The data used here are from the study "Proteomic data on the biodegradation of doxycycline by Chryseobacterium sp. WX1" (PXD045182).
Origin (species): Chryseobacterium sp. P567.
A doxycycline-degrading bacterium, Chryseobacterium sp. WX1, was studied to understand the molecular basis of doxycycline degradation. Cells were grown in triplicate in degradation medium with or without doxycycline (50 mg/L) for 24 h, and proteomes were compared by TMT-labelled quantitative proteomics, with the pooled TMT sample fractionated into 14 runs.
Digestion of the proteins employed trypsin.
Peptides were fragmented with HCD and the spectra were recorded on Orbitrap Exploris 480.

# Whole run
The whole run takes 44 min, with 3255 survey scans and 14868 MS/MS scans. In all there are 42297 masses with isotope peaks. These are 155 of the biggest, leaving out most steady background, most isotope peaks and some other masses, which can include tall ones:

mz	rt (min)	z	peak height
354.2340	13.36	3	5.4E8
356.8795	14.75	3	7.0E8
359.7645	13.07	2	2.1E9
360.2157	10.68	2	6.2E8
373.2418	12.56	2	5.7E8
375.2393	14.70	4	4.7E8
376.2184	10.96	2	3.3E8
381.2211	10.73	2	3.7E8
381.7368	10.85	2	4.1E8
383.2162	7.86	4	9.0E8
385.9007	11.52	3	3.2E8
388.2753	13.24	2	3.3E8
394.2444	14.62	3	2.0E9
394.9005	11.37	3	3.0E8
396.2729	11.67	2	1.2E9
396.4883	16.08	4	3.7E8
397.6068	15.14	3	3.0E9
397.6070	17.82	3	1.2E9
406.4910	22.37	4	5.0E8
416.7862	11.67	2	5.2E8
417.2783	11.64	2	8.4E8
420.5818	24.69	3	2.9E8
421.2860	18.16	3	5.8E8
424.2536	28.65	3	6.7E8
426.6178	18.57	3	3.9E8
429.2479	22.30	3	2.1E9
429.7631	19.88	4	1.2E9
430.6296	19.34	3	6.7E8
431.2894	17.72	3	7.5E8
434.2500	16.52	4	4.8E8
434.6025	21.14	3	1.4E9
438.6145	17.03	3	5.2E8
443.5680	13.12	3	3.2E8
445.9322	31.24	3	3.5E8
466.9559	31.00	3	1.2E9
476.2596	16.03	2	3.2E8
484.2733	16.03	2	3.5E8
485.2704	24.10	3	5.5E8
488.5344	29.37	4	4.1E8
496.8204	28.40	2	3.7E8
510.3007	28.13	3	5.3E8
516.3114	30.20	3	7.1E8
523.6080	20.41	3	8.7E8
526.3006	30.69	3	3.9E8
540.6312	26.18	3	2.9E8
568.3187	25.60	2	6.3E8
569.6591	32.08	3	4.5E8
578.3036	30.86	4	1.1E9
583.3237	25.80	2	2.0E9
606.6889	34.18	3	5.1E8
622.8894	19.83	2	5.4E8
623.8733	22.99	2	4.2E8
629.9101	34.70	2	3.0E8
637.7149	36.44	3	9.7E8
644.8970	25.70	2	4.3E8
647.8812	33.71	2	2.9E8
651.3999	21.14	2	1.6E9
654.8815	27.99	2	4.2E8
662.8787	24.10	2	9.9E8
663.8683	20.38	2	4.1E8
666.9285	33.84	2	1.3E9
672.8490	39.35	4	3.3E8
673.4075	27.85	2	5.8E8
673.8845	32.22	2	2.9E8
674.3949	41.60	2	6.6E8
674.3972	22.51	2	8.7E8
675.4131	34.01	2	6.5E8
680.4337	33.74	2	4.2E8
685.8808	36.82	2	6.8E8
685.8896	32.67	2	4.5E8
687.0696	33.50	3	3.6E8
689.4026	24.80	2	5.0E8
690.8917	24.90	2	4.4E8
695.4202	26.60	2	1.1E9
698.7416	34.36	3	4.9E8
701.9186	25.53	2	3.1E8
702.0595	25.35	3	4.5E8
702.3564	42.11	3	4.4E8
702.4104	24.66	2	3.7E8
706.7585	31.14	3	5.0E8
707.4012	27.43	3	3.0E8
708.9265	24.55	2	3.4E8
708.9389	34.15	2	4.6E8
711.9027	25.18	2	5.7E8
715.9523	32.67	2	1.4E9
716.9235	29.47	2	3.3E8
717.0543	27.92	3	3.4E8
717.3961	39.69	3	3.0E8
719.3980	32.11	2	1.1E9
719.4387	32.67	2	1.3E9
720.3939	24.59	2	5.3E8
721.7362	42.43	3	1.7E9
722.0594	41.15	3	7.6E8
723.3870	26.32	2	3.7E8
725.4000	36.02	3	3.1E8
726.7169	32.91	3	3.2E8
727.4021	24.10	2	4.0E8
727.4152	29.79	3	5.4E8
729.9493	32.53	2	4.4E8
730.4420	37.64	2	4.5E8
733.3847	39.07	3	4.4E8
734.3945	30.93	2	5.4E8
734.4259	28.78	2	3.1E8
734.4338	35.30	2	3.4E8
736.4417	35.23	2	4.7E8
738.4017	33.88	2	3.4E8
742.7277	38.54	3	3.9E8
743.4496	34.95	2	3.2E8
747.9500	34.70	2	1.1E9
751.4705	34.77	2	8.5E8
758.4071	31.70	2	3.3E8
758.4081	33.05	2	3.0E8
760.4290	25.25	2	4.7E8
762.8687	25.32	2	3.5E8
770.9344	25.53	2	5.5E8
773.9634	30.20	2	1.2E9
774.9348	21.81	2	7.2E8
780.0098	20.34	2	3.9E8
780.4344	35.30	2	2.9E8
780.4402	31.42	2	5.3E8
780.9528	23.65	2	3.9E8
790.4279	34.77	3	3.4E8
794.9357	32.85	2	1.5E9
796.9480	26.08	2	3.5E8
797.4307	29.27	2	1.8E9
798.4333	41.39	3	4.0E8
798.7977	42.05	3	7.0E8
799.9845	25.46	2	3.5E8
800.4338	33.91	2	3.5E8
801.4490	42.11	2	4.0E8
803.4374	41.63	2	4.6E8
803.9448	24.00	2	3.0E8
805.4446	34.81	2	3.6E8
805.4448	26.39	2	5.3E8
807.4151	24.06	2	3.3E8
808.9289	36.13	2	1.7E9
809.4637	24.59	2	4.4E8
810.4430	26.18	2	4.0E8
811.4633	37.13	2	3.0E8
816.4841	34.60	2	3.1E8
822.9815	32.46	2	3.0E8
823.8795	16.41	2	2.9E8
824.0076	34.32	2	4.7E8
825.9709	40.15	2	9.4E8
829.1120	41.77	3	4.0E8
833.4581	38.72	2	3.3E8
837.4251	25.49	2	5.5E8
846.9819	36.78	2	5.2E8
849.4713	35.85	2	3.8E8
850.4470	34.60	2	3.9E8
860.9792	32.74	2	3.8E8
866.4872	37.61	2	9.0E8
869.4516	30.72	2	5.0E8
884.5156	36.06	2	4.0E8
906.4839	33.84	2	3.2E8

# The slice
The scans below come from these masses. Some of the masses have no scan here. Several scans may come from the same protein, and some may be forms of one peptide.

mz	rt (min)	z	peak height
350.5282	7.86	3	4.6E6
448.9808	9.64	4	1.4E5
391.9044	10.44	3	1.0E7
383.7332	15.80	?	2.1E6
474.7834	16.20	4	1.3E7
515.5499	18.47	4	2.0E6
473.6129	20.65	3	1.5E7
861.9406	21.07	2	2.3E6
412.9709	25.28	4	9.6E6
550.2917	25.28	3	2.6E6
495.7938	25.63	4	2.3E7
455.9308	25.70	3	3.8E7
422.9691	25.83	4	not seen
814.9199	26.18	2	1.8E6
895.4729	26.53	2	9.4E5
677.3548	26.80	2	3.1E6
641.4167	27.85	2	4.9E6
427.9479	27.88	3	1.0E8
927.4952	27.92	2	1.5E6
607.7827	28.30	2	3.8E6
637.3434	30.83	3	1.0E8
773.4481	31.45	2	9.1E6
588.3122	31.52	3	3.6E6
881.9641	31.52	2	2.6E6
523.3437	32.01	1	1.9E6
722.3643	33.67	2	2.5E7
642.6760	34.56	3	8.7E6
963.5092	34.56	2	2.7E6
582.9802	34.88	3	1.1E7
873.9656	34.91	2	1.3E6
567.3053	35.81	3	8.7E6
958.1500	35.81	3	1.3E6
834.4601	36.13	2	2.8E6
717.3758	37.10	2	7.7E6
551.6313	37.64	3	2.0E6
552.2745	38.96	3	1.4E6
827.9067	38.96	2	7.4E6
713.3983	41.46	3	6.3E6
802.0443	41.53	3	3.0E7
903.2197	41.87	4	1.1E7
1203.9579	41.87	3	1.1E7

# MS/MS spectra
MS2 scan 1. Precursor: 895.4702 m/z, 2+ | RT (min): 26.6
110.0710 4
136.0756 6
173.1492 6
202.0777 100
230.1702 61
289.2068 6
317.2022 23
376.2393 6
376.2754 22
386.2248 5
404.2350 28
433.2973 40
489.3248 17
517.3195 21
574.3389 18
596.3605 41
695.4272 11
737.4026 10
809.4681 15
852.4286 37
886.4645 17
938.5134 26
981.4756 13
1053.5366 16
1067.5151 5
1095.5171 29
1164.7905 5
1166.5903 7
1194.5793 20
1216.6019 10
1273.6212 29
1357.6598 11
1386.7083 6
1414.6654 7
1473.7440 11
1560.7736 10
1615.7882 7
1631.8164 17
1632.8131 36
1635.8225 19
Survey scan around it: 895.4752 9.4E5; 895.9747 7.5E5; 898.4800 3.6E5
Peak labels:
376.2754 → y1
433.2973 → y2
596.3605 → y3
695.4272 → y4
809.4681 → y5
938.5134 → y6
1053.5366 → y7
1216.6019 → y8
1273.6212 → y9
1386.7083 → y10
1473.7440 → y11
317.2022 → b1
404.2350 → b2
517.3195 → b3
574.3389 → b4
737.4026 → b5
852.4286 → b6
981.4756 → b7
1095.5171 → b8
1194.5793 → b9
1414.6654 → b11
386.2248 → b2-H2O
289.2068 → a1
376.2393 → a2
489.3248 → a3
1067.5151 → a8
1166.5903 → a9
886.4645 → precursor-H2O++
136.0756 → Y immonium
230.1702 → whole tag
Best candidate: [+229.1629]-SSIGYDENVYGK[+229.1629] - 0.99

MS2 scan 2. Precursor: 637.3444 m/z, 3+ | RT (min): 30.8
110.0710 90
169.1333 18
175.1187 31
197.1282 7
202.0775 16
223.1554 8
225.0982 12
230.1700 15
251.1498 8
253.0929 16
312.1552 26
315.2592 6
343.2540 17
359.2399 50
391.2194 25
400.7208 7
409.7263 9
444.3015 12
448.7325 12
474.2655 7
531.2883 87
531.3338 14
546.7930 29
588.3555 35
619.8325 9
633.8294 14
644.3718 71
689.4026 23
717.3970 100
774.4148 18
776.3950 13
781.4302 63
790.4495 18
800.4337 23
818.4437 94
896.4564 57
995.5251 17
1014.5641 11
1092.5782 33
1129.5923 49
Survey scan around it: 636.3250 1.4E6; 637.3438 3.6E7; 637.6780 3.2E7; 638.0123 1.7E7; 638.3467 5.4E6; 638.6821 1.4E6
Peak labels:
175.1187 → y1
359.2399 → y3
474.2655 → y4
531.2883 → y5
644.3718 → y6
781.4302 → y7
391.2194 → y7++
896.4564 → y8
448.7325 → y8++
995.5251 → y9
1092.5782 → y10
546.7930 → y10++
343.2540 → b1
444.3015 → b2
531.3338 → b3
588.3555 → b4
717.3970 → b5
818.4437 → b6
1014.5641 → b8
1129.5923 → b9
633.8294 → b10++
776.3950 → b13++
800.4337 → b6-H2O
315.2592 → a1
689.4026 → a5
790.4495 → a6
169.1333 → internal PV-CO
197.1282 → internal PV
223.1554 → internal HL-CO
225.0982 → internal DH-CO
251.1498 → internal HL
253.0929 → internal DH
312.1552 → internal PVD
110.0710 → H immonium
230.1700 → whole tag
Best candidate: [+229.1629]-LTSGETPVDHLGDLAR - 0.99

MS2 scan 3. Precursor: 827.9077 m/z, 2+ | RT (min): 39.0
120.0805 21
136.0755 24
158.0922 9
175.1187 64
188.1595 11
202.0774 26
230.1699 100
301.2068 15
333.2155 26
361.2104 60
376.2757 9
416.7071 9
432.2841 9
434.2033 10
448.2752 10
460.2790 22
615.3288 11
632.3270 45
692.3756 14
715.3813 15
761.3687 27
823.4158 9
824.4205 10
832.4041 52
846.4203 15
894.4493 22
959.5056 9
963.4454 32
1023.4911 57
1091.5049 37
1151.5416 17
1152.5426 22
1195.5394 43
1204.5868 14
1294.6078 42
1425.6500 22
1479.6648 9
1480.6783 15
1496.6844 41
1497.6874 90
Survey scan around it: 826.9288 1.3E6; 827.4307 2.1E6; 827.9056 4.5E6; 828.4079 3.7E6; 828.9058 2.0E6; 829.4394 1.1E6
Peak labels:
175.1187 → y1
692.3756 → y5
823.4158 → y6
894.4493 → y7
1023.4911 → y8
1195.5394 → y10
1294.6078 → y11
361.2104 → b1
460.2790 → b2
632.3270 → b4
761.3687 → b5
832.4041 → b6
963.4454 → b7
1091.5049 → b8
1204.5868 → b9
158.0922 → y1-NH3
434.2033 → y3-NH3
333.2155 → a1
432.2841 → a2
120.0805 → F immonium
230.1699 → whole tag
Best candidate: [+229.1629]-MVGDEAMQLFER - 0.99

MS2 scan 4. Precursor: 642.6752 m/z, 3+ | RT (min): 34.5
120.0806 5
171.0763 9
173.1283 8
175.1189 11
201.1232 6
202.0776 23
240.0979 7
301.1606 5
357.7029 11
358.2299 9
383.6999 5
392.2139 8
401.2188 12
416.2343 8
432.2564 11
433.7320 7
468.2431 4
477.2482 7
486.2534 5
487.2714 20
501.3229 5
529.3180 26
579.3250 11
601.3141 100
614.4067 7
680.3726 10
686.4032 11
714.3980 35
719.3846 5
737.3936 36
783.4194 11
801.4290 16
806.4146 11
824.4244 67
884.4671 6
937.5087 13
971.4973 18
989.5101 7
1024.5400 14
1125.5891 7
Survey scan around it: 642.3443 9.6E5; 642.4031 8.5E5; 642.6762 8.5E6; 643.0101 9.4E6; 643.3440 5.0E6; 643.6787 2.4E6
Peak labels:
175.1189 → y1
432.2564 → y4
579.3250 → y5
680.3726 → y6
737.3936 → y7
824.4244 → y8
937.5087 → y9
1024.5400 → y10
1125.5891 → y11
358.2299 → b2
487.2714 → b3
601.3141 → b4
714.3980 → b5
801.4290 → b6
989.5101 → b8
719.3846 → y7-H2O
806.4146 → y8-H2O
783.4194 → b6-H2O
884.4671 → b7-H2O
971.4973 → b8-H2O
686.4032 → a5
173.1283 → internal LS-CO
201.1232 → internal LS
120.0806 → F immonium
Best candidate: [+229.1629]-GAENLSTSLSGTFGSIR - 0.99

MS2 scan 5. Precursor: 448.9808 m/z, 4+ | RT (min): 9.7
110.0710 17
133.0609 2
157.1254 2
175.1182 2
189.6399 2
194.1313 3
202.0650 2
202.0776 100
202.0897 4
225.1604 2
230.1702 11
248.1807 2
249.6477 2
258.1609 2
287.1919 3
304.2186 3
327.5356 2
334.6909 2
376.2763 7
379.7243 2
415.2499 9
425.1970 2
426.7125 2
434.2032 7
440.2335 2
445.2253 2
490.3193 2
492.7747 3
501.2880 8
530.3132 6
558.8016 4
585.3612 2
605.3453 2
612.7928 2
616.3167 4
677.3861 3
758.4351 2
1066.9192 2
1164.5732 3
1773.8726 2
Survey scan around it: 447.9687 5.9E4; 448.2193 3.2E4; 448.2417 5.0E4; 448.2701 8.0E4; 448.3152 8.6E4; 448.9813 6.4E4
Peak labels:
376.2763 → y1
490.3193 → y2
758.4351 → y5
379.7243 → y5++
501.2880 → y7++
558.8016 → y8++
616.3167 → y9++
287.1919 → b1
415.2499 → b2
492.7747 → y7-NH3++
230.1702 → whole tag
Best candidate: [+229.1629]-GQM[+15.9949]DDSRPGNNK[+229.1629] - 0.99

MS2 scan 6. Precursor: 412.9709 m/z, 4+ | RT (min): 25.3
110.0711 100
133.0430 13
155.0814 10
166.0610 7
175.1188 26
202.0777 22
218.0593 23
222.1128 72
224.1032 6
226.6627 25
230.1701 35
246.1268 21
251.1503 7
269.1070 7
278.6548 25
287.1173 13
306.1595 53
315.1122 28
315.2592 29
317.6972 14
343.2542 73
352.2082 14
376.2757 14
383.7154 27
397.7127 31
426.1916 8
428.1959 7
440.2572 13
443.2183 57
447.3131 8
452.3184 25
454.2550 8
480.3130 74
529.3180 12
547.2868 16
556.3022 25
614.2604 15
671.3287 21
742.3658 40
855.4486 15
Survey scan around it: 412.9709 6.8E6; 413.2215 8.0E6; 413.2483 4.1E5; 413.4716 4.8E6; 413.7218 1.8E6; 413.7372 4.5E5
Peak labels:
175.1188 → y1
306.1595 → y2
443.2183 → y3
222.1128 → y3++
556.3022 → y4
278.6548 → y4++
671.3287 → y5
742.3658 → y6
855.4486 → y7
343.2542 → b1
480.3130 → b2
317.6972 → b4++
397.7127 → b5++
454.2550 → b6++
547.2868 → b8++
426.1916 → y3-NH3
315.2592 → a1
452.3184 → a2
155.0814 → internal PG
218.0593 → internal GC[+57.0215]
251.1503 → internal IH
269.1070 → internal HM
315.1122 → internal PGC[+57.0215]
428.1959 → internal PGC[+57.0215]I
614.2604 → internal PGC[+57.0215]IAD
110.0711 → H immonium
133.0430 → C(cam) immonium
230.1701 → whole tag
Best candidate: [+229.1629]-LHPGC[+57.0215]IADIHMR - 0.99

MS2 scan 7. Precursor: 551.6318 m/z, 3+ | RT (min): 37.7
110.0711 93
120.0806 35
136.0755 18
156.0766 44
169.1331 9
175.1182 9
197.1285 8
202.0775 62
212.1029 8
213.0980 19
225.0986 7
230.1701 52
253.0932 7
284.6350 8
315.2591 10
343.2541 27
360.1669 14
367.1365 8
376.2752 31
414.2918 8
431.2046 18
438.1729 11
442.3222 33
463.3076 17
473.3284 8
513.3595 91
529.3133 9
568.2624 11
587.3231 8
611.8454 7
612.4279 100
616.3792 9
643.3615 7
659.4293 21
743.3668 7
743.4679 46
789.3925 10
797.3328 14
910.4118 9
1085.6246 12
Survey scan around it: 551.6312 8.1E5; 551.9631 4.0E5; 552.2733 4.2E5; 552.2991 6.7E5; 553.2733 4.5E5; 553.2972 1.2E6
Peak labels:
156.0766 → y1
213.0980 → y2
360.1669 → y3
431.2046 → y4
568.2624 → y5
284.6350 → y5++
797.3328 → y7
910.4118 → y8
343.2541 → b1
442.3222 → b2
513.3595 → b3
612.4279 → b4
743.4679 → b5
1085.6246 → b8
611.8454 → b9++
315.2591 → a1
225.0986 → internal DH-CO
253.0932 → internal DH
367.1365 → internal NDH
438.1729 → internal NDHA
110.0711 → H immonium
120.0806 → F immonium
230.1701 → whole tag
Best candidate: [+229.1629]-IVAVMINDHAFGH - 0.99

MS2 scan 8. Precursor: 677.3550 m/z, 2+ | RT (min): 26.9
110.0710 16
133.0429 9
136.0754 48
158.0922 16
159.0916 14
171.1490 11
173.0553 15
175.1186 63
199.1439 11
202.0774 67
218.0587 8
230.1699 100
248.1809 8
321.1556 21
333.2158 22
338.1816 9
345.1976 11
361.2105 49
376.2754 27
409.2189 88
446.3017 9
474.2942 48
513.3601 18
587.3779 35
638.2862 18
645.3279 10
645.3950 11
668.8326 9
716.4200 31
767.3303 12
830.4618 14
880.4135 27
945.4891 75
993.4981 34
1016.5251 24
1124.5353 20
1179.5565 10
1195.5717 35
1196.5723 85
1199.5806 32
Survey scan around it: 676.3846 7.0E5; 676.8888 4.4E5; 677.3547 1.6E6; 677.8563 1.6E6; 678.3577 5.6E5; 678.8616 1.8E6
Peak labels:
175.1186 → y1
338.1816 → y2
409.2189 → y3
638.2862 → y5
767.3303 → y6
880.4135 → y7
993.4981 → y8
361.2105 → b1
474.2942 → b2
587.3779 → b3
716.4200 → b4
830.4618 → b5
945.4891 → b6
1016.5251 → b7
158.0922 → y1-NH3
321.1556 → y2-NH3
333.2158 → a1
446.3017 → a2
136.0754 → Y immonium
230.1699 → whole tag
Best candidate: [+229.1629]-MIIENDAYR - 0.99

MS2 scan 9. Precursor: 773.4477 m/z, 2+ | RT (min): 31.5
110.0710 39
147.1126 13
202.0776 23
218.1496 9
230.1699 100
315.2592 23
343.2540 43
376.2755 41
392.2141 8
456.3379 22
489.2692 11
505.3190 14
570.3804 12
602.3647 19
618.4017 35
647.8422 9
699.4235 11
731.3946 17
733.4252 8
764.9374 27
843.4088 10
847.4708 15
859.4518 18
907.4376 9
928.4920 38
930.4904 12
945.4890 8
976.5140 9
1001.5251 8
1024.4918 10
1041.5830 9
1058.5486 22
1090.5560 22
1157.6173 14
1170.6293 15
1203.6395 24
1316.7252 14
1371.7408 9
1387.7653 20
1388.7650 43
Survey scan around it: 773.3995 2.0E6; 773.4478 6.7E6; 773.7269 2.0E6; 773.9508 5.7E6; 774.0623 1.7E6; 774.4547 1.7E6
Peak labels:
376.2755 → y1
505.3190 → y2
618.4017 → y3
733.4252 → y4
847.4708 → y5
976.5140 → y6
1090.5560 → y7
1203.6395 → y8
343.2540 → b1
456.3379 → b2
570.3804 → b3
699.4235 → b4
928.4920 → b6
1041.5830 → b7
1170.6293 → b8
315.2592 → a1
764.9374 → precursor-NH3++
230.1699 → whole tag
Best candidate: [+229.1629]-LLNENDLEK[+229.1629] - 0.99

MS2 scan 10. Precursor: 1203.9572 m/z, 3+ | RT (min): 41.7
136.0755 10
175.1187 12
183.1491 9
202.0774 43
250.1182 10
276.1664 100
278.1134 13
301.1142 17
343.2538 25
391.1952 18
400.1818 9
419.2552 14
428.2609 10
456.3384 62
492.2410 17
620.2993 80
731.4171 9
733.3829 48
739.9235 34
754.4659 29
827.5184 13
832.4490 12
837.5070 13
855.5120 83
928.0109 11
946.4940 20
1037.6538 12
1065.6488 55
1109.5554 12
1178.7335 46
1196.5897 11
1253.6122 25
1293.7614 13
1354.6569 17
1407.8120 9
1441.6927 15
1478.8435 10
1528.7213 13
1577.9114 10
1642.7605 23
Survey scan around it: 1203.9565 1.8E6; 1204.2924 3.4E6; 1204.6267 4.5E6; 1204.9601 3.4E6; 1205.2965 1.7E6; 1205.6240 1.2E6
Peak labels:
175.1187 → y1
276.1664 → y2
391.1952 → y3
492.2410 → y4
620.2993 → y6
1354.6569 → y13
1441.6927 → y14
1528.7213 → y15
1642.7605 → y16
343.2538 → b1
456.3384 → b2
754.4659 → b5
855.5120 → b6
1065.6488 → b8
1178.7335 → b9
1293.7614 → b10
1407.8120 → b11
1478.8435 → b12
1577.9114 → b13
837.5070 → b6-H2O
827.5184 → a6
1037.6538 → a8
250.1182 → internal NY-CO
278.1134 → internal NY
301.1142 → internal N[+0.9840]NA
400.1818 → internal PSNT
136.0755 → Y immonium
Best candidate: [+229.1629]-ILPSNTPILN[+0.9840]NAVNYINSSNGTYTVVGATDTR - 0.95

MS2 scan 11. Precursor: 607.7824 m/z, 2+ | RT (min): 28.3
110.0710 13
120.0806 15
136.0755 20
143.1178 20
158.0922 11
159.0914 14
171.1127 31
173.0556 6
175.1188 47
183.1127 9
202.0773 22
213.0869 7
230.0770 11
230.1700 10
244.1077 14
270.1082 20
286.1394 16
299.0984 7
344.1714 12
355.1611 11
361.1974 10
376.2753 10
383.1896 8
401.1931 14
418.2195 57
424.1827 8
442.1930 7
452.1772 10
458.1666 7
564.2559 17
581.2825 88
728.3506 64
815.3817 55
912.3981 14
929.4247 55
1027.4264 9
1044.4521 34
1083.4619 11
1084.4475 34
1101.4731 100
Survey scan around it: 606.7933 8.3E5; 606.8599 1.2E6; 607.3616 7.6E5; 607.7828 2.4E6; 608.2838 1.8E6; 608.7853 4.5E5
Peak labels:
175.1188 → y1
361.1974 → y2
418.2195 → y3
581.2825 → y4
728.3506 → y5
815.3817 → y6
929.4247 → y7
1044.4521 → y8
1101.4731 → y9
171.1127 → b2
286.1394 → b3
158.0922 → y1-NH3
344.1714 → y2-NH3
401.1931 → y3-NH3
564.2559 → y4-NH3
912.3981 → y7-NH3
1027.4264 → y8-NH3
1083.4619 → y9-H2O
1084.4475 → y9-NH3
143.1178 → a2
173.0556 → internal GD
230.0770 → internal DN
244.1077 → internal GW
120.0806 → F immonium
136.0755 → Y immonium
159.0914 → W immonium
Best candidate: LGDNSFYGWR - 0.99

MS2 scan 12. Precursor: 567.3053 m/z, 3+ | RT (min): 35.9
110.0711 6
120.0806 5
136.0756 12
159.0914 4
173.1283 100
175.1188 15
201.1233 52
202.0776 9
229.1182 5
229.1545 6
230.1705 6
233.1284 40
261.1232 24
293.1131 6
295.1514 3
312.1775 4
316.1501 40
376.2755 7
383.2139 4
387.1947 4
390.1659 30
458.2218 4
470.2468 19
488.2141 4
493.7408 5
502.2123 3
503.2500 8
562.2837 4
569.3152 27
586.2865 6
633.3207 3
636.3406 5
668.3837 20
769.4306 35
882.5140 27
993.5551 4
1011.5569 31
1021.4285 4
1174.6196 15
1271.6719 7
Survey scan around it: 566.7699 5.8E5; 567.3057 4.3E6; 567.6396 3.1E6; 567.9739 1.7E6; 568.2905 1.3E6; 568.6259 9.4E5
Peak labels:
175.1188 → y1
312.1775 → y2
383.2139 → y3
470.2468 → y4
569.3152 → y5
668.3837 → y6
769.4306 → y7
882.5140 → y8
1011.5569 → y9
1174.6196 → y10
1271.6719 → y11
636.3406 → y11++
201.1233 → b2
316.1501 → b3
295.1514 → y2-NH3
993.5551 → y9-H2O
173.1283 → a2
229.1182 → internal LD
233.1284 → internal PY-CO
261.1232 → internal PY
293.1131 → internal YE
390.1659 → internal PYE
503.2500 → internal IPYE
110.0711 → H immonium
136.0756 → Y immonium
Best candidate: SLDIPYELTVVSAHR - 0.99

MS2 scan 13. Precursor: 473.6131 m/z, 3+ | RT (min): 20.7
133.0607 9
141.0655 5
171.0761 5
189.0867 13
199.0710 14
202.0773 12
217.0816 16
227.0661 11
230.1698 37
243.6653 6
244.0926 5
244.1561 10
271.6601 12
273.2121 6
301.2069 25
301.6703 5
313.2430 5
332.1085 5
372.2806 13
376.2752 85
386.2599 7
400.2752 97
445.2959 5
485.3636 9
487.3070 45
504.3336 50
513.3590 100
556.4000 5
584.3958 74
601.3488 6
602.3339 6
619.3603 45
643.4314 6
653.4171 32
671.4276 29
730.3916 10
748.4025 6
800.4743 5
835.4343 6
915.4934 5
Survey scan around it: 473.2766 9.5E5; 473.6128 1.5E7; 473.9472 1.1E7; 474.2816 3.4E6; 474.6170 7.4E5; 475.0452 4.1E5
Peak labels:
376.2752 → y1
504.3336 → y2
619.3603 → y3
748.4025 → y4
835.4343 → y5
301.2069 → b1
400.2752 → b2
513.3590 → b3
584.3958 → b4
671.4276 → b5
800.4743 → b6
915.4934 → b7
487.3070 → y2-NH3
244.1561 → y2-NH3++
601.3488 → y3-H2O
602.3339 → y3-NH3
301.6703 → y3-NH3++
730.3916 → y4-H2O
653.4171 → b5-H2O
273.2121 → a1
372.2806 → a2
485.3636 → a3
556.4000 → a4
643.4314 → a5
189.0867 → internal SE-CO
199.0710 → internal SE-H2O
217.0816 → internal SE
244.0926 → internal DQ
332.1085 → internal SED
230.1698 → whole tag
Best candidate: [+229.1629]-AVIASEDQK[+229.1629] - 0.99

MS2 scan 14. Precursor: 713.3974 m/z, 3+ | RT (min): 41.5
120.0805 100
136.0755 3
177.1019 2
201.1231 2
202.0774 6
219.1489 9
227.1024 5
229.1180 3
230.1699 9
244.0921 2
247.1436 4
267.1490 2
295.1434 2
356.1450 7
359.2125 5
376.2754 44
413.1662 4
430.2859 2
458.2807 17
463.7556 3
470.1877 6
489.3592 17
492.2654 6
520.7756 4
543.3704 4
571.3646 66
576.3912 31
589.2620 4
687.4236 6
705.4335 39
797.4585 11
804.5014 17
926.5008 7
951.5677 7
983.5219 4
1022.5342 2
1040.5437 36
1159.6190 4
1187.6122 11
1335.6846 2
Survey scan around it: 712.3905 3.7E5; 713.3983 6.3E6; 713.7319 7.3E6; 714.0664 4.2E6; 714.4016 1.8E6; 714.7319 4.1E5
Peak labels:
376.2754 → y1
489.3592 → y2
576.3912 → y3
705.4335 → y4
804.5014 → y5
951.5677 → y6
359.2125 → b1
458.2807 → b2
571.3646 → b3
797.4585 → b5
926.5008 → b6
983.5219 → b7
1040.5437 → b8
1187.6122 → b9
687.4236 → y4-H2O
1022.5342 → b8-H2O
430.2859 → a2
543.3704 → a3
1159.6190 → a9
201.1231 → internal SI
219.1489 → internal FV-CO
227.1024 → internal PE
229.1180 → internal VE
244.0921 → internal EGG
247.1436 → internal FV
267.1490 → internal FF-CO
295.1434 → internal FF
356.1450 → internal PEE
413.1662 → internal PEEG
470.1877 → internal PEEGG
120.0805 → F immonium
230.1699 → whole tag
Best candidate: [+229.1629]-EVIPEEGGFFVESIK[+229.1629] - 0.99

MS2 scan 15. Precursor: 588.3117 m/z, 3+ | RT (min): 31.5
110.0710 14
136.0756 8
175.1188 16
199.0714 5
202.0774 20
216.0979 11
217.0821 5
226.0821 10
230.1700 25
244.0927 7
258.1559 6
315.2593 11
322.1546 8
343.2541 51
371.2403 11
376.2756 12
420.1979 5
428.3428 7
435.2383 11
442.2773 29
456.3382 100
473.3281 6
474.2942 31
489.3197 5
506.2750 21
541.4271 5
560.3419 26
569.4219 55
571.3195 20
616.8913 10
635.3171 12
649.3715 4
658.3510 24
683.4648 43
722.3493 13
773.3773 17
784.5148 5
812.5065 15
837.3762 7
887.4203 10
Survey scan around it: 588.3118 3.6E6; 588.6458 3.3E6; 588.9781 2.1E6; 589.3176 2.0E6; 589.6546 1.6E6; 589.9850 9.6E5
Peak labels:
175.1188 → y1
322.1546 → y2
435.2383 → y3
506.2750 → y4
635.3171 → y5
722.3493 → y6
837.3762 → y7
343.2541 → b1
456.3382 → b2
569.4219 → b3
683.4648 → b4
812.5065 → b5
258.1559 → y2-CH4SO
371.2403 → y3-CH4SO
442.2773 → y4-CH4SO
571.3195 → y5-CH4SO
658.3510 → y6-CH4SO
773.3773 → y7-CH4SO
887.4203 → y8-CH4SO
315.2593 → a1
428.3428 → a2
541.4271 → a3
784.5148 → a5
199.0714 → internal SE-H2O
216.0979 → internal NE-CO
217.0821 → internal SE
226.0821 → internal NE-H2O
244.0927 → internal NE
230.1700 → whole tag
Best candidate: [+229.1629]-LLINENDSEALM[+15.9949]R - 0.99

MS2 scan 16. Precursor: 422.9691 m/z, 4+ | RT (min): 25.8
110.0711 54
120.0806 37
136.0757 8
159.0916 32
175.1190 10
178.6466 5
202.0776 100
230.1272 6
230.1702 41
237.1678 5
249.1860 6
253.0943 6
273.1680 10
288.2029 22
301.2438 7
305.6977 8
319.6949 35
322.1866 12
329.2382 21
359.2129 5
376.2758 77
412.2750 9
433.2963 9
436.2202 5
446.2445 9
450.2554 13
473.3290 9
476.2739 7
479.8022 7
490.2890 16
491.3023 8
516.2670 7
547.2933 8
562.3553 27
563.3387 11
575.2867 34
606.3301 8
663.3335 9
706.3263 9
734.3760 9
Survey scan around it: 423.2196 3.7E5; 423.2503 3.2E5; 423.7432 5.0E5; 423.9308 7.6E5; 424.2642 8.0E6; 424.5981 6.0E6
Peak labels:
175.1190 → y1
322.1866 → y2
230.1272 → y3++
516.2670 → y4
663.3335 → y5
734.3760 → y6
436.2202 → y7++
329.2382 → b1
476.2739 → b2
412.2750 → b2-CH4SO
301.2438 → a1
110.0711 → H immonium
120.0806 → F immonium
230.1702 → whole tag
Best candidate: [+229.1629]-VM[+15.9949]INDHAFGHFR - 0.95

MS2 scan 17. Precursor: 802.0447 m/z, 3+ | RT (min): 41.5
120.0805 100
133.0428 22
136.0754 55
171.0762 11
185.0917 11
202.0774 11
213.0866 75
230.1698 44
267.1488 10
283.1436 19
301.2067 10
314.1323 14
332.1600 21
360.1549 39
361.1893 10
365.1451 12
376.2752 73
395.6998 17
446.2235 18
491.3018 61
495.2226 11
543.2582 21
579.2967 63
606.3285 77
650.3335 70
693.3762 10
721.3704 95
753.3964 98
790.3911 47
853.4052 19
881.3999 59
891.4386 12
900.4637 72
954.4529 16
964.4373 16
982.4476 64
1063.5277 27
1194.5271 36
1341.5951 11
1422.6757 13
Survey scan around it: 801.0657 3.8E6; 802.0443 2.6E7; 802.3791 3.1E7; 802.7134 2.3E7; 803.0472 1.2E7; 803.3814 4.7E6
Peak labels:
376.2752 → y1
491.3018 → y2
606.3285 → y3
753.3964 → y4
900.4637 → y5
1063.5277 → y6
1422.6757 → y9
301.2067 → b1
579.2967 → b3
650.3335 → b4
721.3704 → b5
881.3999 → b6
982.4476 → b7
1194.5271 → b9
1341.5951 → b10
964.4373 → b7-H2O
693.3762 → a5
853.4052 → a6
954.4529 → a7
185.0917 → internal PD-CO
213.0866 → internal PD
314.1323 → internal TPD
360.1549 → internal PDF
120.0805 → F immonium
133.0428 → C(cam) immonium
136.0754 → Y immonium
230.1698 → whole tag
Best candidate: [+229.1629]-AYDAAC[+57.0215]TPDFYFFDDK[+229.1629] - 0.99

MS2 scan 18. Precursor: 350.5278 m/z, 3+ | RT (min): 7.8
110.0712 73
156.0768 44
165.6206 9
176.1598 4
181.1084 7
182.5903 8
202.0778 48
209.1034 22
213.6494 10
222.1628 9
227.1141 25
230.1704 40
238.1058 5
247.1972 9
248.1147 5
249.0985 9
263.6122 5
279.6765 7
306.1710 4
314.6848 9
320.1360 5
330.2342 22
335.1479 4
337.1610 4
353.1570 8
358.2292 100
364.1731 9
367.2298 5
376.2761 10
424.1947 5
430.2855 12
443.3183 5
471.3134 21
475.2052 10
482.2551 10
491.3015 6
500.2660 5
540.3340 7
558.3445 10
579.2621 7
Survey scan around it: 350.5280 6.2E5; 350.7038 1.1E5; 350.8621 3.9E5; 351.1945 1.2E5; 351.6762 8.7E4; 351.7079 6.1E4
Peak labels:
156.0768 → y1
227.1141 → y2
364.1731 → y3
182.5903 → y3++
579.2621 → y5
358.2292 → b1
471.3134 → b2
558.3445 → b3
209.1034 → y2-H2O
475.2052 → y4-NH3
238.1058 → y4-NH3++
540.3340 → b3-H2O
330.2342 → a1
443.3183 → a2
335.1479 → internal SQH-H2O
337.1610 → internal QHA
353.1570 → internal SQH
424.1947 → internal SQHA
110.0712 → H immonium
230.1704 → whole tag
Best candidate: [+229.1629]-QISQHAH - 0.99

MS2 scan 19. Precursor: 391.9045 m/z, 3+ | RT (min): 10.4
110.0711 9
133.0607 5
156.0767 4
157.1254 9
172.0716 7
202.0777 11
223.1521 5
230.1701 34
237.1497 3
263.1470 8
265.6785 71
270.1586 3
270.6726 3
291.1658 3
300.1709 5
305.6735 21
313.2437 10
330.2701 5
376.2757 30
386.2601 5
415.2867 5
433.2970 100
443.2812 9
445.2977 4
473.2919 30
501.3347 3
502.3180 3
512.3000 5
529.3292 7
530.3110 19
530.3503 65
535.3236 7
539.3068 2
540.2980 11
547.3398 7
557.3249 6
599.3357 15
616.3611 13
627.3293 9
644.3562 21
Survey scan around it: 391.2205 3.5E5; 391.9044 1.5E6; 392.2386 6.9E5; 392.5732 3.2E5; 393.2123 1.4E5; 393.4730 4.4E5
Peak labels:
376.2757 → y1
433.2970 → y2
530.3503 → y3
265.6785 → y3++
473.2919 → b2
237.1497 → b2++
530.3110 → b3
644.3562 → b4
415.2867 → y2-H2O
512.3000 → b3-H2O
627.3293 → b4-NH3
445.2977 → a2
502.3180 → a3
616.3611 → a4
172.0716 → internal GN
529.3292 → internal K[+229.1629]GN
230.1701 → whole tag
Best candidate: DK[+229.1629]GNPGK[+229.1629] - 0.95

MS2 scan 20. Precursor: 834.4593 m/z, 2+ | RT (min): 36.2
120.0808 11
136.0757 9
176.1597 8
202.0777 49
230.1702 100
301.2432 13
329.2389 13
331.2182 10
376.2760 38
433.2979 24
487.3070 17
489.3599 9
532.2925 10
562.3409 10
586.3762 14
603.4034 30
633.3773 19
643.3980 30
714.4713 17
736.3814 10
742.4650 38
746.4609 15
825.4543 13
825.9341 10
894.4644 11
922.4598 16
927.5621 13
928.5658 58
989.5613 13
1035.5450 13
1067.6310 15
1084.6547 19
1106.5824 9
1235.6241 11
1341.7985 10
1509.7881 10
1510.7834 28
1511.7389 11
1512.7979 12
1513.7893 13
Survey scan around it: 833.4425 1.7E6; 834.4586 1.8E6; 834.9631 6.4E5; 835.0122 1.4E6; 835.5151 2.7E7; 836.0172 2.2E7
Peak labels:
376.2760 → y1
433.2979 → y2
562.3409 → y3
633.3773 → y4
746.4609 → y5
989.5613 → y7
331.2182 → b1
532.2925 → b3
736.3814 → b5
922.4598 → b6
1035.5450 → b7
1106.5824 → b8
1235.6241 → b9
894.4644 → a6
825.4543 → precursor-H2O++
120.0808 → F immonium
230.1702 → whole tag
Best candidate: [+229.1629]-TSNFGWLAEGK[+229.1629] - 0.99

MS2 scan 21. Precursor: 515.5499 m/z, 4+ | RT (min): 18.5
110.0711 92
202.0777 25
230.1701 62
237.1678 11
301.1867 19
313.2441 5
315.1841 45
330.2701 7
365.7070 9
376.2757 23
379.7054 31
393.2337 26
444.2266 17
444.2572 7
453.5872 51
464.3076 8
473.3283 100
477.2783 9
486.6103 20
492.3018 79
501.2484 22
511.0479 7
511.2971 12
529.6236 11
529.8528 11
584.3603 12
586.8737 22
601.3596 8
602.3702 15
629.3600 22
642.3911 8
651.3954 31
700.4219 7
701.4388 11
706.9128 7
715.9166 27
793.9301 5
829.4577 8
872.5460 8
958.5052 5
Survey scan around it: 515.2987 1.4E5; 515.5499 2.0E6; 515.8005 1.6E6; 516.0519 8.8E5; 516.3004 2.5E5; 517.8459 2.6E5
Peak labels:
376.2757 → y1
473.3283 → y2
237.1678 → y2++
602.3702 → y3
701.4388 → y4
529.8528 → y5++
586.8737 → y6++
651.3954 → y7++
715.9166 → y8++
393.2337 → b1
492.3018 → b2
629.3600 → b3
315.1841 → b3++
379.7054 → b4++
444.2266 → b5++
501.2484 → b6++
453.5872 → b7+++
486.6103 → b8+++
793.9301 → b9++
529.6236 → b9+++
584.3603 → y3-H2O
642.3911 → y7-H2O++
706.9128 → y8-H2O++
464.3076 → a2
601.3596 → a3
511.0479 → precursor-H2O++++
511.2971 → precursor-NH3++++
700.4219 → internal ENK[+229.1629]V
110.0711 → H immonium
230.1701 → whole tag
Best candidate: [+229.1629]-YVHEENK[+229.1629]VEPK[+229.1629] - 0.99

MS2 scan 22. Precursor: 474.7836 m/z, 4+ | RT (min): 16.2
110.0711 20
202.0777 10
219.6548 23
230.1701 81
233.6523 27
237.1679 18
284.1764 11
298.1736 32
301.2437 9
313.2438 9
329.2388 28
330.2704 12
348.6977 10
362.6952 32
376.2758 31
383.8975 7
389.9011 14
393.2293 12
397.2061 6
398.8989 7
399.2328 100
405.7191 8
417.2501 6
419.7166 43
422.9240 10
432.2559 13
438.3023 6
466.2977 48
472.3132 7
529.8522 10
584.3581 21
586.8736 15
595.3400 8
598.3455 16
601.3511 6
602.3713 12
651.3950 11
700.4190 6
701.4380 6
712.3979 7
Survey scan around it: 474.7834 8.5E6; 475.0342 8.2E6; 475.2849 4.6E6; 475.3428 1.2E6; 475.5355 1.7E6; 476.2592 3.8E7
Against scan 21, the neutral mass is about 163.07 Da lighter. The peaks in common include that scan's y1, y2++, y3, y4, y5++, y6++ and y7++. Moved by the same mass, divided by the ion's charge: scan 21's b2 to 329.2388 (b1 here), b3 to 466.2977 (b2 here), b3++ to 233.6523 (b2++ here), b4++ to 298.1736 (b3++ here), b5++ to 362.6952 (b4++ here).
Peak labels:
376.2758 → y1
237.1679 → y2++
602.3713 → y3
701.4380 → y4
529.8522 → y5++
586.8736 → y6++
651.3950 → y7++
329.2388 → b1
466.2977 → b2
233.6523 → b2++
595.3400 → b3
298.1736 → b3++
362.6952 → b4++
419.7166 → b5++
598.3455 → b6++
399.2328 → b6+++
432.2559 → b7+++
712.3979 → b8++
584.3581 → y3-H2O
301.2437 → a1
438.3023 → a2
601.3511 → internal ENK[+229.1629]
700.4190 → internal ENK[+229.1629]V
110.0711 → H immonium
230.1701 → whole tag
Best candidate: [+229.1629]-VHEENK[+229.1629]VEPK[+229.1629] - 0.99

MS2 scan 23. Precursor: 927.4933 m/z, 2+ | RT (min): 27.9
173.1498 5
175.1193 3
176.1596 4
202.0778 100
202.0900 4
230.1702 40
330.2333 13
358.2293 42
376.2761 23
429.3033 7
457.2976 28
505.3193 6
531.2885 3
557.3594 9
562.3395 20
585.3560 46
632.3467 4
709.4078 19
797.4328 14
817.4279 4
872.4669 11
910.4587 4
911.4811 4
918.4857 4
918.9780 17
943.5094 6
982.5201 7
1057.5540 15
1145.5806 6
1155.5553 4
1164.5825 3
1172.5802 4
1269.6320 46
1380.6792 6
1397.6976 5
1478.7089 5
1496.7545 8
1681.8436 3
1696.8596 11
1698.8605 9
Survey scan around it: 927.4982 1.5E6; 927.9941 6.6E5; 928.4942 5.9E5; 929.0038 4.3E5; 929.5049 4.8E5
Peak labels:
376.2761 → y1
505.3193 → y2
562.3395 → y3
709.4078 → y4
872.4669 → y5
943.5094 → y6
1057.5540 → y7
1172.5802 → y8
1269.6320 → y9
1397.6976 → y10
1496.7545 → y11
358.2293 → b1
457.2976 → b2
585.3560 → b3
797.4328 → b5
911.4811 → b6
982.5201 → b7
1145.5806 → b8
1478.7089 → b11
1155.5553 → y8-NH3
330.2333 → a1
429.3033 → a2
557.3594 → a3
918.4857 → precursor-H2O++
918.9780 → precursor-NH3++
230.1702 → whole tag
Best candidate: [+229.1629]-QVQPDNAYFGEK[+229.1629] - 0.99

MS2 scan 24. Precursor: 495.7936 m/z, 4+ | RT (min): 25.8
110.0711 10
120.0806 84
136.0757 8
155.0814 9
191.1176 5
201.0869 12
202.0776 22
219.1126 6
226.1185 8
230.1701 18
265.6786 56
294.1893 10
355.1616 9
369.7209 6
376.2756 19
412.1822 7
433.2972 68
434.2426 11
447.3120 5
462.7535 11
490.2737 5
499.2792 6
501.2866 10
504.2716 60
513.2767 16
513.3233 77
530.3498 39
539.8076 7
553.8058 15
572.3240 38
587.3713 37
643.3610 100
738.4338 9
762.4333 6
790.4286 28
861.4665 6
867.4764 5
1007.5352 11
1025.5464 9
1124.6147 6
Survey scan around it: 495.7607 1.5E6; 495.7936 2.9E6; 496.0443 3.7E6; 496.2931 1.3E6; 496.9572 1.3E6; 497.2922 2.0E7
Peak labels:
376.2756 → y1
501.2866 → b3
572.3240 → b4
643.3610 → b5
790.4286 → b6
861.4665 → b7
762.4333 → a6
120.0806 → F immonium
230.1701 → whole tag
Best candidate: [+229.1629]-EAAAAFAEK[+229.1629]QQK[+229.1629] via the M+1 peak - 0.99

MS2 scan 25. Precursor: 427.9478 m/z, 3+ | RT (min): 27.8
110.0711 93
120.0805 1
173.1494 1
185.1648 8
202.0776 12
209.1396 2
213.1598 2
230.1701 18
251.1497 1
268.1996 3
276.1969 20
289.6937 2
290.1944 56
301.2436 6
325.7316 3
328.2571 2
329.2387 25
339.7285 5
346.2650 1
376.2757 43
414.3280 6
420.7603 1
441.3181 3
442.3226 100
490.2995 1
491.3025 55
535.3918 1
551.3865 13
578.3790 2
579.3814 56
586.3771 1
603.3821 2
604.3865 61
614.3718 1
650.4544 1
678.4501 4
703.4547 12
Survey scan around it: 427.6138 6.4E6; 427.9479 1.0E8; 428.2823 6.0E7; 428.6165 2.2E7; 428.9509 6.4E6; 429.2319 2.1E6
Peak labels:
376.2757 → y1
491.3025 → y2
604.3865 → y3
703.4547 → y4
420.7603 → y5++
329.2387 → b1
442.3226 → b2
579.3814 → b3
290.1944 → b3++
678.4501 → b4
339.7285 → b4++
586.3771 → y3-H2O
301.2436 → a1
414.3280 → a2
551.3865 → a3
650.4544 → a4
185.1648 → internal VI-CO
213.1598 → internal VI
251.1497 → internal LH
110.0711 → H immonium
230.1701 → whole tag
Best candidate: [+229.1629]-VLHVIDK[+229.1629] - 0.99

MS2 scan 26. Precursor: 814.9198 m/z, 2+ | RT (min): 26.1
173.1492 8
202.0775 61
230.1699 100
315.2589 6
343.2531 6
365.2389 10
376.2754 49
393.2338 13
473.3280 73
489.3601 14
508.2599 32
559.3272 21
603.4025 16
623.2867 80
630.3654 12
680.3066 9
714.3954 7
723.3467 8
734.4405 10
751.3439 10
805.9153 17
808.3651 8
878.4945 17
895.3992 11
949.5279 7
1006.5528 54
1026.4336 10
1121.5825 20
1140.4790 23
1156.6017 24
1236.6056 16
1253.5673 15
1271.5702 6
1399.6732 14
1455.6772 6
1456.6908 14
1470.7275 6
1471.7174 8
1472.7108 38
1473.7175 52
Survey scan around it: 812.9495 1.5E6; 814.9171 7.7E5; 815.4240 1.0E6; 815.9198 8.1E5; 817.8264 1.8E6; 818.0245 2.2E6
Peak labels:
376.2754 → y1
489.3601 → y2
603.4025 → y3
734.4405 → y4
878.4945 → y6
949.5279 → y7
1006.5528 → y8
1121.5825 → y9
1236.6056 → y10
393.2338 → b1
508.2599 → b2
623.2867 → b3
680.3066 → b4
751.3439 → b5
808.3651 → b6
895.3992 → b7
1026.4336 → b8
1140.4790 → b9
1253.5673 → b10
365.2389 → a1
723.3467 → a5
805.9153 → precursor-H2O++
230.1699 → whole tag
Best candidate: [+229.1629]-YDN[+0.9840]GAGSMNLK[+229.1629] - 0.99

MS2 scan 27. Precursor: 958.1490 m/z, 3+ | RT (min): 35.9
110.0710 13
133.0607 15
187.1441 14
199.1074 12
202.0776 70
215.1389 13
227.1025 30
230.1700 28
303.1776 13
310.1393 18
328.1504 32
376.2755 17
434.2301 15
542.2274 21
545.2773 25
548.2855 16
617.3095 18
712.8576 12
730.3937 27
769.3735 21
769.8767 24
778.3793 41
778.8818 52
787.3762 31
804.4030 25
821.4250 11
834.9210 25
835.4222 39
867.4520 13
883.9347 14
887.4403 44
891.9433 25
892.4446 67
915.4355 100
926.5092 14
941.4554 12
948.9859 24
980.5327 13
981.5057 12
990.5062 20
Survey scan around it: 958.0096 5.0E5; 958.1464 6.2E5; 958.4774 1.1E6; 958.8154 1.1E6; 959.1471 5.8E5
Peak labels:
133.0607 → y1
617.3095 → b4
730.3937 → b5
867.4520 → b6
434.2301 → b6++
980.5327 → b7
548.2855 → b8++
778.3793 → b13++
834.9210 → b14++
891.9433 → b15++
769.3735 → b13-H2O++
310.1393 → internal PET-H2O
328.1504 → internal PET
110.0710 → H immonium
230.1700 → whole tag
769.8767 → b13-H2O++ iso1
778.8818 → b13++ iso1
835.4222 → b14++ iso1
Best candidate: [+229.1629]-SGNEIHLDTTGSNINITAPETMTLN - 0.90

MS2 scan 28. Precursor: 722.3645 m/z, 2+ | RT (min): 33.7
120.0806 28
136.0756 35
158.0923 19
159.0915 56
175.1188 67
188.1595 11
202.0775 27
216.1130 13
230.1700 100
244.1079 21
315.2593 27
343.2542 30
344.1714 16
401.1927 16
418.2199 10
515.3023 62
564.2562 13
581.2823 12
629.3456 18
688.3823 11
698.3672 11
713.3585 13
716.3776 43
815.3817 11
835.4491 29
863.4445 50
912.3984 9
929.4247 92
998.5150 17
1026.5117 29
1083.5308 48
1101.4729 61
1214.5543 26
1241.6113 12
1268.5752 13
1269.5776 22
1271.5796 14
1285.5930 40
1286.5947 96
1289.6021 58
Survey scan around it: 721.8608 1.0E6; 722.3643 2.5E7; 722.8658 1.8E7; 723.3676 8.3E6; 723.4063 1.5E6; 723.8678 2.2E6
Relative to scan 11, the neutral mass is about 229.16 Da heavier. The peaks in common include that scan's y1, y3, y4, y6, y7 and y9. Moved by the same mass: scan 11's b3 to 515.3023.
Peak labels:
175.1188 → y1
418.2199 → y3
581.2823 → y4
815.3817 → y6
929.4247 → y7
1101.4729 → y9
343.2542 → b1
515.3023 → b3
629.3456 → b4
716.3776 → b5
863.4445 → b6
1026.5117 → b7
1083.5308 → b8
158.0923 → y1-NH3
344.1714 → y2-NH3
401.1927 → y3-NH3
564.2562 → y4-NH3
912.3984 → y7-NH3
698.3672 → b5-H2O
315.2593 → a1
688.3823 → a5
835.4491 → a6
998.5150 → a7
713.3585 → precursor-H2O++
216.1130 → internal GW-CO
244.1079 → internal GW
120.0806 → F immonium
136.0756 → Y immonium
159.0915 → W immonium
230.1700 → whole tag
Best candidate: [+229.1629]-LGDNSFYGWR - 0.99

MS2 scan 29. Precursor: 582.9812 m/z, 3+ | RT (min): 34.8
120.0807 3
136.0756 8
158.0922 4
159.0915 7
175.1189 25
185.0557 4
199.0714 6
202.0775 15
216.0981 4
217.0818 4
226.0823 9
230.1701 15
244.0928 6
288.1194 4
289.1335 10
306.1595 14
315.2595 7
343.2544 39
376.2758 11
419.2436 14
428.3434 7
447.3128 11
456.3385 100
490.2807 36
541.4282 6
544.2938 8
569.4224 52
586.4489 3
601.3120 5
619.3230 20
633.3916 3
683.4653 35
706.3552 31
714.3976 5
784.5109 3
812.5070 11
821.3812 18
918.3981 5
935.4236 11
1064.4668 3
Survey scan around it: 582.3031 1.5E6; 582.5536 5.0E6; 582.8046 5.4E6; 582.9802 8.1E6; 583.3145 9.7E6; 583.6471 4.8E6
Relative to scan 15, this peptide measures about 15.99 Da lighter. The peaks in common include scan 15's b1, b2, b3, b4, b5 and y1. Shifted by that mass: scan 15's y2 to 306.1595, y3 to 419.2436, y4 to 490.2807, y5 to 619.3230, y6 to 706.3552.
Peak labels:
175.1189 → y1
306.1595 → y2
419.2436 → y3
490.2807 → y4
619.3230 → y5
706.3552 → y6
821.3812 → y7
935.4236 → y8
1064.4668 → y9
343.2544 → b1
456.3385 → b2
569.4224 → b3
683.4653 → b4
812.5070 → b5
158.0922 → y1-NH3
289.1335 → y2-NH3
601.3120 → y5-H2O
918.3981 → y8-NH3
315.2595 → a1
428.3434 → a2
541.4282 → a3
784.5109 → a5
199.0714 → internal SE-H2O
216.0981 → internal NE-CO
217.0818 → internal SE
226.0823 → internal NE-H2O
244.0928 → internal NE
288.1194 → internal SEA
230.1701 → whole tag
Best candidate: [+229.1629]-LLINENDSEALMR - 0.99

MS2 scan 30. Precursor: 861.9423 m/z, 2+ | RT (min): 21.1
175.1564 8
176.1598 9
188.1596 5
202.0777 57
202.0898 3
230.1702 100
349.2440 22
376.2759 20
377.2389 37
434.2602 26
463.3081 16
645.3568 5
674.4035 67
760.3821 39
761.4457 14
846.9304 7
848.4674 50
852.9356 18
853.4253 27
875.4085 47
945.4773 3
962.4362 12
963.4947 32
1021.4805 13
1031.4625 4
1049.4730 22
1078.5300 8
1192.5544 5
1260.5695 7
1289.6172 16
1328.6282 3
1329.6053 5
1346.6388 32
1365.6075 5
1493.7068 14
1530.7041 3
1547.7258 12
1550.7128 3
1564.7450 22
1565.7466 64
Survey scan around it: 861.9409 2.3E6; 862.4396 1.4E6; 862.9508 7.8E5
Peak labels:
376.2759 → y1
463.3081 → y2
674.4035 → y4
848.4674 → y6
963.4947 → y7
1078.5300 → y8
1192.5544 → y9
1289.6172 → y10
1346.6388 → y11
377.2389 → b1
434.2602 → b2
645.3568 → b4
760.3821 → b5
875.4085 → b6
962.4362 → b7
1049.4730 → b8
1260.5695 → b10
945.4773 → y7-H2O
1328.6282 → y11-H2O
1031.4625 → b8-H2O
349.2440 → a1
1021.4805 → a8
852.9356 → precursor-H2O++
853.4253 → precursor-NH3++
230.1702 → whole tag
Best candidate: [+229.1629]-FGPNDDSSPNSK[+229.1629] - 0.99

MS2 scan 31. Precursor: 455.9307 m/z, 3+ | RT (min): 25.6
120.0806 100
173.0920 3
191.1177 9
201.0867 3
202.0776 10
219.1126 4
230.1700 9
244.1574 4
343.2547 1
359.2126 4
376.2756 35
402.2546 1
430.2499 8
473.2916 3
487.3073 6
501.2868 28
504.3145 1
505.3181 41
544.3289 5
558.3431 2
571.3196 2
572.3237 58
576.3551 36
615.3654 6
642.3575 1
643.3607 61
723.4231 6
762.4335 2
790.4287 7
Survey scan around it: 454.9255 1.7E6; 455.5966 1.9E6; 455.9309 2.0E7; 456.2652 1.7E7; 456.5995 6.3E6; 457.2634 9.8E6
Peak labels:
376.2756 → y1
505.3181 → y2
576.3551 → y3
723.4231 → y4
359.2126 → b1
430.2499 → b2
501.2868 → b3
572.3237 → b4
643.3607 → b5
790.4287 → b6
487.3073 → y2-H2O
244.1574 → y2-H2O++
558.3431 → y3-H2O
402.2546 → a2
473.2916 → a3
544.3289 → a4
615.3654 → a5
762.4335 → a6
173.0920 → internal AE-CO
191.1177 → internal AF-CO
201.0867 → internal AE
219.1126 → internal AF
120.0806 → F immonium
230.1700 → whole tag
Best candidate: [+229.1629]-EAAAAFAEK[+229.1629] - 0.99

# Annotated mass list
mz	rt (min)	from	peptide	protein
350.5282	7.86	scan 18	[+229.1629]-QISQHAH	1,2-phenylacetyl-CoA epoxidase subunit A (A0A411DSI6)
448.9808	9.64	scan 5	[+229.1629]-GQM[+15.9949]DDSRPGNNK[+229.1629]	Thioredoxin family protein (A0A1Z3W4M0)
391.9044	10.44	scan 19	DK[+229.1629]GNPGK[+229.1629]	M13 family peptidase (A0A411DQS2)
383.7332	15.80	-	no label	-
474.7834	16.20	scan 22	[+229.1629]-VHEENK[+229.1629]VEPK[+229.1629]	1,2-phenylacetyl-CoA epoxidase subunit A (A0A411DSI6)
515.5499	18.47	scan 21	[+229.1629]-YVHEENK[+229.1629]VEPK[+229.1629]	1,2-phenylacetyl-CoA epoxidase subunit A (A0A411DSI6)
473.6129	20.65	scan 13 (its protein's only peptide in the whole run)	[+229.1629]-AVIASEDQK[+229.1629]	mtgA (rests on one peptide)
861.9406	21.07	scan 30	[+229.1629]-FGPNDDSSPNSK[+229.1629]	1,2-phenylacetyl-CoA epoxidase subunit A (A0A411DSI6)
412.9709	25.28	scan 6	[+229.1629]-LHPGC[+57.0215]IADIHMR	Vgr family protein (A0A411DN57)
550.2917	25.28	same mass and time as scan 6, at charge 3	[+229.1629]-LHPGC[+57.0215]IADIHMR	Vgr family protein (A0A411DN57)
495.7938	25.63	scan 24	[+229.1629]-EAAAAFAEK[+229.1629]QQK[+229.1629] via the M+1 peak	1,2-phenylacetyl-CoA epoxidase subunit A (A0A411DSI6)
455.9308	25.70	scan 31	[+229.1629]-EAAAAFAEK[+229.1629]	1,2-phenylacetyl-CoA epoxidase subunit A (A0A411DSI6)
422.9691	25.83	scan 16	[+229.1629]-VM[+15.9949]INDHAFGHFR	inorganic diphosphatase (A0A411DTH3)
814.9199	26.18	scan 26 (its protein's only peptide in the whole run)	[+229.1629]-YDN[+0.9840]GAGSMNLK[+229.1629]	Vgr family protein (A0A0N0IWC2) (rests on one peptide)
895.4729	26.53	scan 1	[+229.1629]-SSIGYDENVYGK[+229.1629]	lpxK
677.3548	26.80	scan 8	[+229.1629]-MIIENDAYR	Outer membrane protein assembly factor (A0A411DTM6)
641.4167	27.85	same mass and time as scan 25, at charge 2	[+229.1629]-VLHVIDK[+229.1629]	Thioredoxin family protein (A0A1Z3W4M0)
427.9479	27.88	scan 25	[+229.1629]-VLHVIDK[+229.1629]	Thioredoxin family protein (A0A1Z3W4M0)
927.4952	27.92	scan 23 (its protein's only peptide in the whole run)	[+229.1629]-QVQPDNAYFGEK[+229.1629]	panC (rests on one peptide)
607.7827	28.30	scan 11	LGDNSFYGWR	M13 family peptidase (A0A411DQS2)
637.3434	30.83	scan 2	[+229.1629]-LTSGETPVDHLGDLAR	Vgr family protein (A0A411DN57)
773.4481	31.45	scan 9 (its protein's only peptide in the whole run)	[+229.1629]-LLNENDLEK[+229.1629]	AraC family transcriptional regulator (A0A411DT52) (rests on one peptide)
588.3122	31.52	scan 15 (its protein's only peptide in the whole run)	[+229.1629]-LLINENDSEALM[+15.9949]R	DNA 3'-5' helicase (A0A411DQ55) (rests on one peptide)
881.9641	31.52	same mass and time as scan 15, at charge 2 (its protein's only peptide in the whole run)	[+229.1629]-LLINENDSEALM[+15.9949]R	DNA 3'-5' helicase (A0A411DQ55) (rests on one peptide)
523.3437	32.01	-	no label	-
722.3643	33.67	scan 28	[+229.1629]-LGDNSFYGWR	M13 family peptidase (A0A411DQS2)
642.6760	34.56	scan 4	[+229.1629]-GAENLSTSLSGTFGSIR	Outer membrane protein assembly factor (A0A411DTM6)
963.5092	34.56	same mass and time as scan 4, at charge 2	[+229.1629]-GAENLSTSLSGTFGSIR	Outer membrane protein assembly factor (A0A411DTM6)
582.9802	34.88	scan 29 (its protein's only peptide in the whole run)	[+229.1629]-LLINENDSEALMR	DNA 3'-5' helicase (A0A411DQ55) (rests on one peptide)
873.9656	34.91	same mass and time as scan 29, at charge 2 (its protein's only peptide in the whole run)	[+229.1629]-LLINENDSEALMR	DNA 3'-5' helicase (A0A411DQ55) (rests on one peptide)
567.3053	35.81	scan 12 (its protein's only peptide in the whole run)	SLDIPYELTVVSAHR	purE (rests on one peptide)
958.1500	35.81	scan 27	[+229.1629]-SGNEIHLDTTGSNINITAPETMTLN	Vgr family protein (A0A411DN57)
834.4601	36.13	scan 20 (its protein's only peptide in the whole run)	[+229.1629]-TSNFGWLAEGK[+229.1629]	pth (rests on one peptide)
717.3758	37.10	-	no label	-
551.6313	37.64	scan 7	[+229.1629]-IVAVMINDHAFGH	inorganic diphosphatase (A0A411DTH3)
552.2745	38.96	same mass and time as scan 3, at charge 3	[+229.1629]-MVGDEAMQLFER	lpxK
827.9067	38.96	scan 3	[+229.1629]-MVGDEAMQLFER	lpxK
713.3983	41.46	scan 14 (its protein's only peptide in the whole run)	[+229.1629]-EVIPEEGGFFVESIK[+229.1629]	Uncharacterized protein (A0A411DPT3) (rests on one peptide)
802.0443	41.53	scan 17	[+229.1629]-AYDAAC[+57.0215]TPDFYFFDDK[+229.1629]	Thioredoxin family protein (A0A1Z3W4M0)
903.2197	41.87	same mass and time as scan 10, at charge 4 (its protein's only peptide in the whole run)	[+229.1629]-ILPSNTPILN[+0.9840]NAVNYINSSNGTYTVVGATDTR	OmpA family protein (A0ABN7CDB3) (rests on one peptide)
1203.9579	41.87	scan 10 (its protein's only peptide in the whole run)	[+229.1629]-ILPSNTPILN[+0.9840]NAVNYINSSNGTYTVVGATDTR	OmpA family protein (A0ABN7CDB3) (rests on one peptide)

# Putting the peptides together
- Scans 1 and 3: 2 peptides of Tetraacyldisaccharide 4'-kinase (lpxK, A0A0N0IX02, Chryseobacterium indologenes). These scans cover residues 93-104 and 215-226 of its 341 residues.
- Scans 2, 6 and 27: 3 peptides of Vgr family protein (EU348_11690, A0A411DN57, Chryseobacterium indologenes). These scans cover residues 262-277, 332-343 and 516-540 of its 641 residues.
- Scans 4 and 8: 2 peptides of Outer membrane protein assembly factor (EU348_22005, A0A411DTM6, Chryseobacterium indologenes). These scans cover residues 427-443 and 584-592 of its 869 residues.
- Scans 5, 17 and 25: 3 peptides of Thioredoxin family protein (EG352_11390, A0A1Z3W4M0, Chryseobacterium indologenes). These scans cover residues 52-58, 116-131 and 138-149 of its 184 residues.
- Scans 7 and 16: 2 peptides of inorganic diphosphatase (EU348_21660, A0A411DTH3, Chryseobacterium indologenes). These scans cover residues 131-145 of its 203 residues.
- Scans 11, 19 and 28: 2 peptides of M13 family peptidase (EU348_16575, A0A411DQS2, Chryseobacterium indologenes). These scans cover residues 169-178 and 616-622 of its 698 residues.
- Scans 18, 21, 22, 24, 30 and 31: 6 peptides of 1,2-phenylacetyl-CoA epoxidase subunit A (EU348_20025, A0A411DSI6, Chryseobacterium indologenes). These scans cover residues 9-19, 33-39, 199-210 and 298-309 of its 312 residues.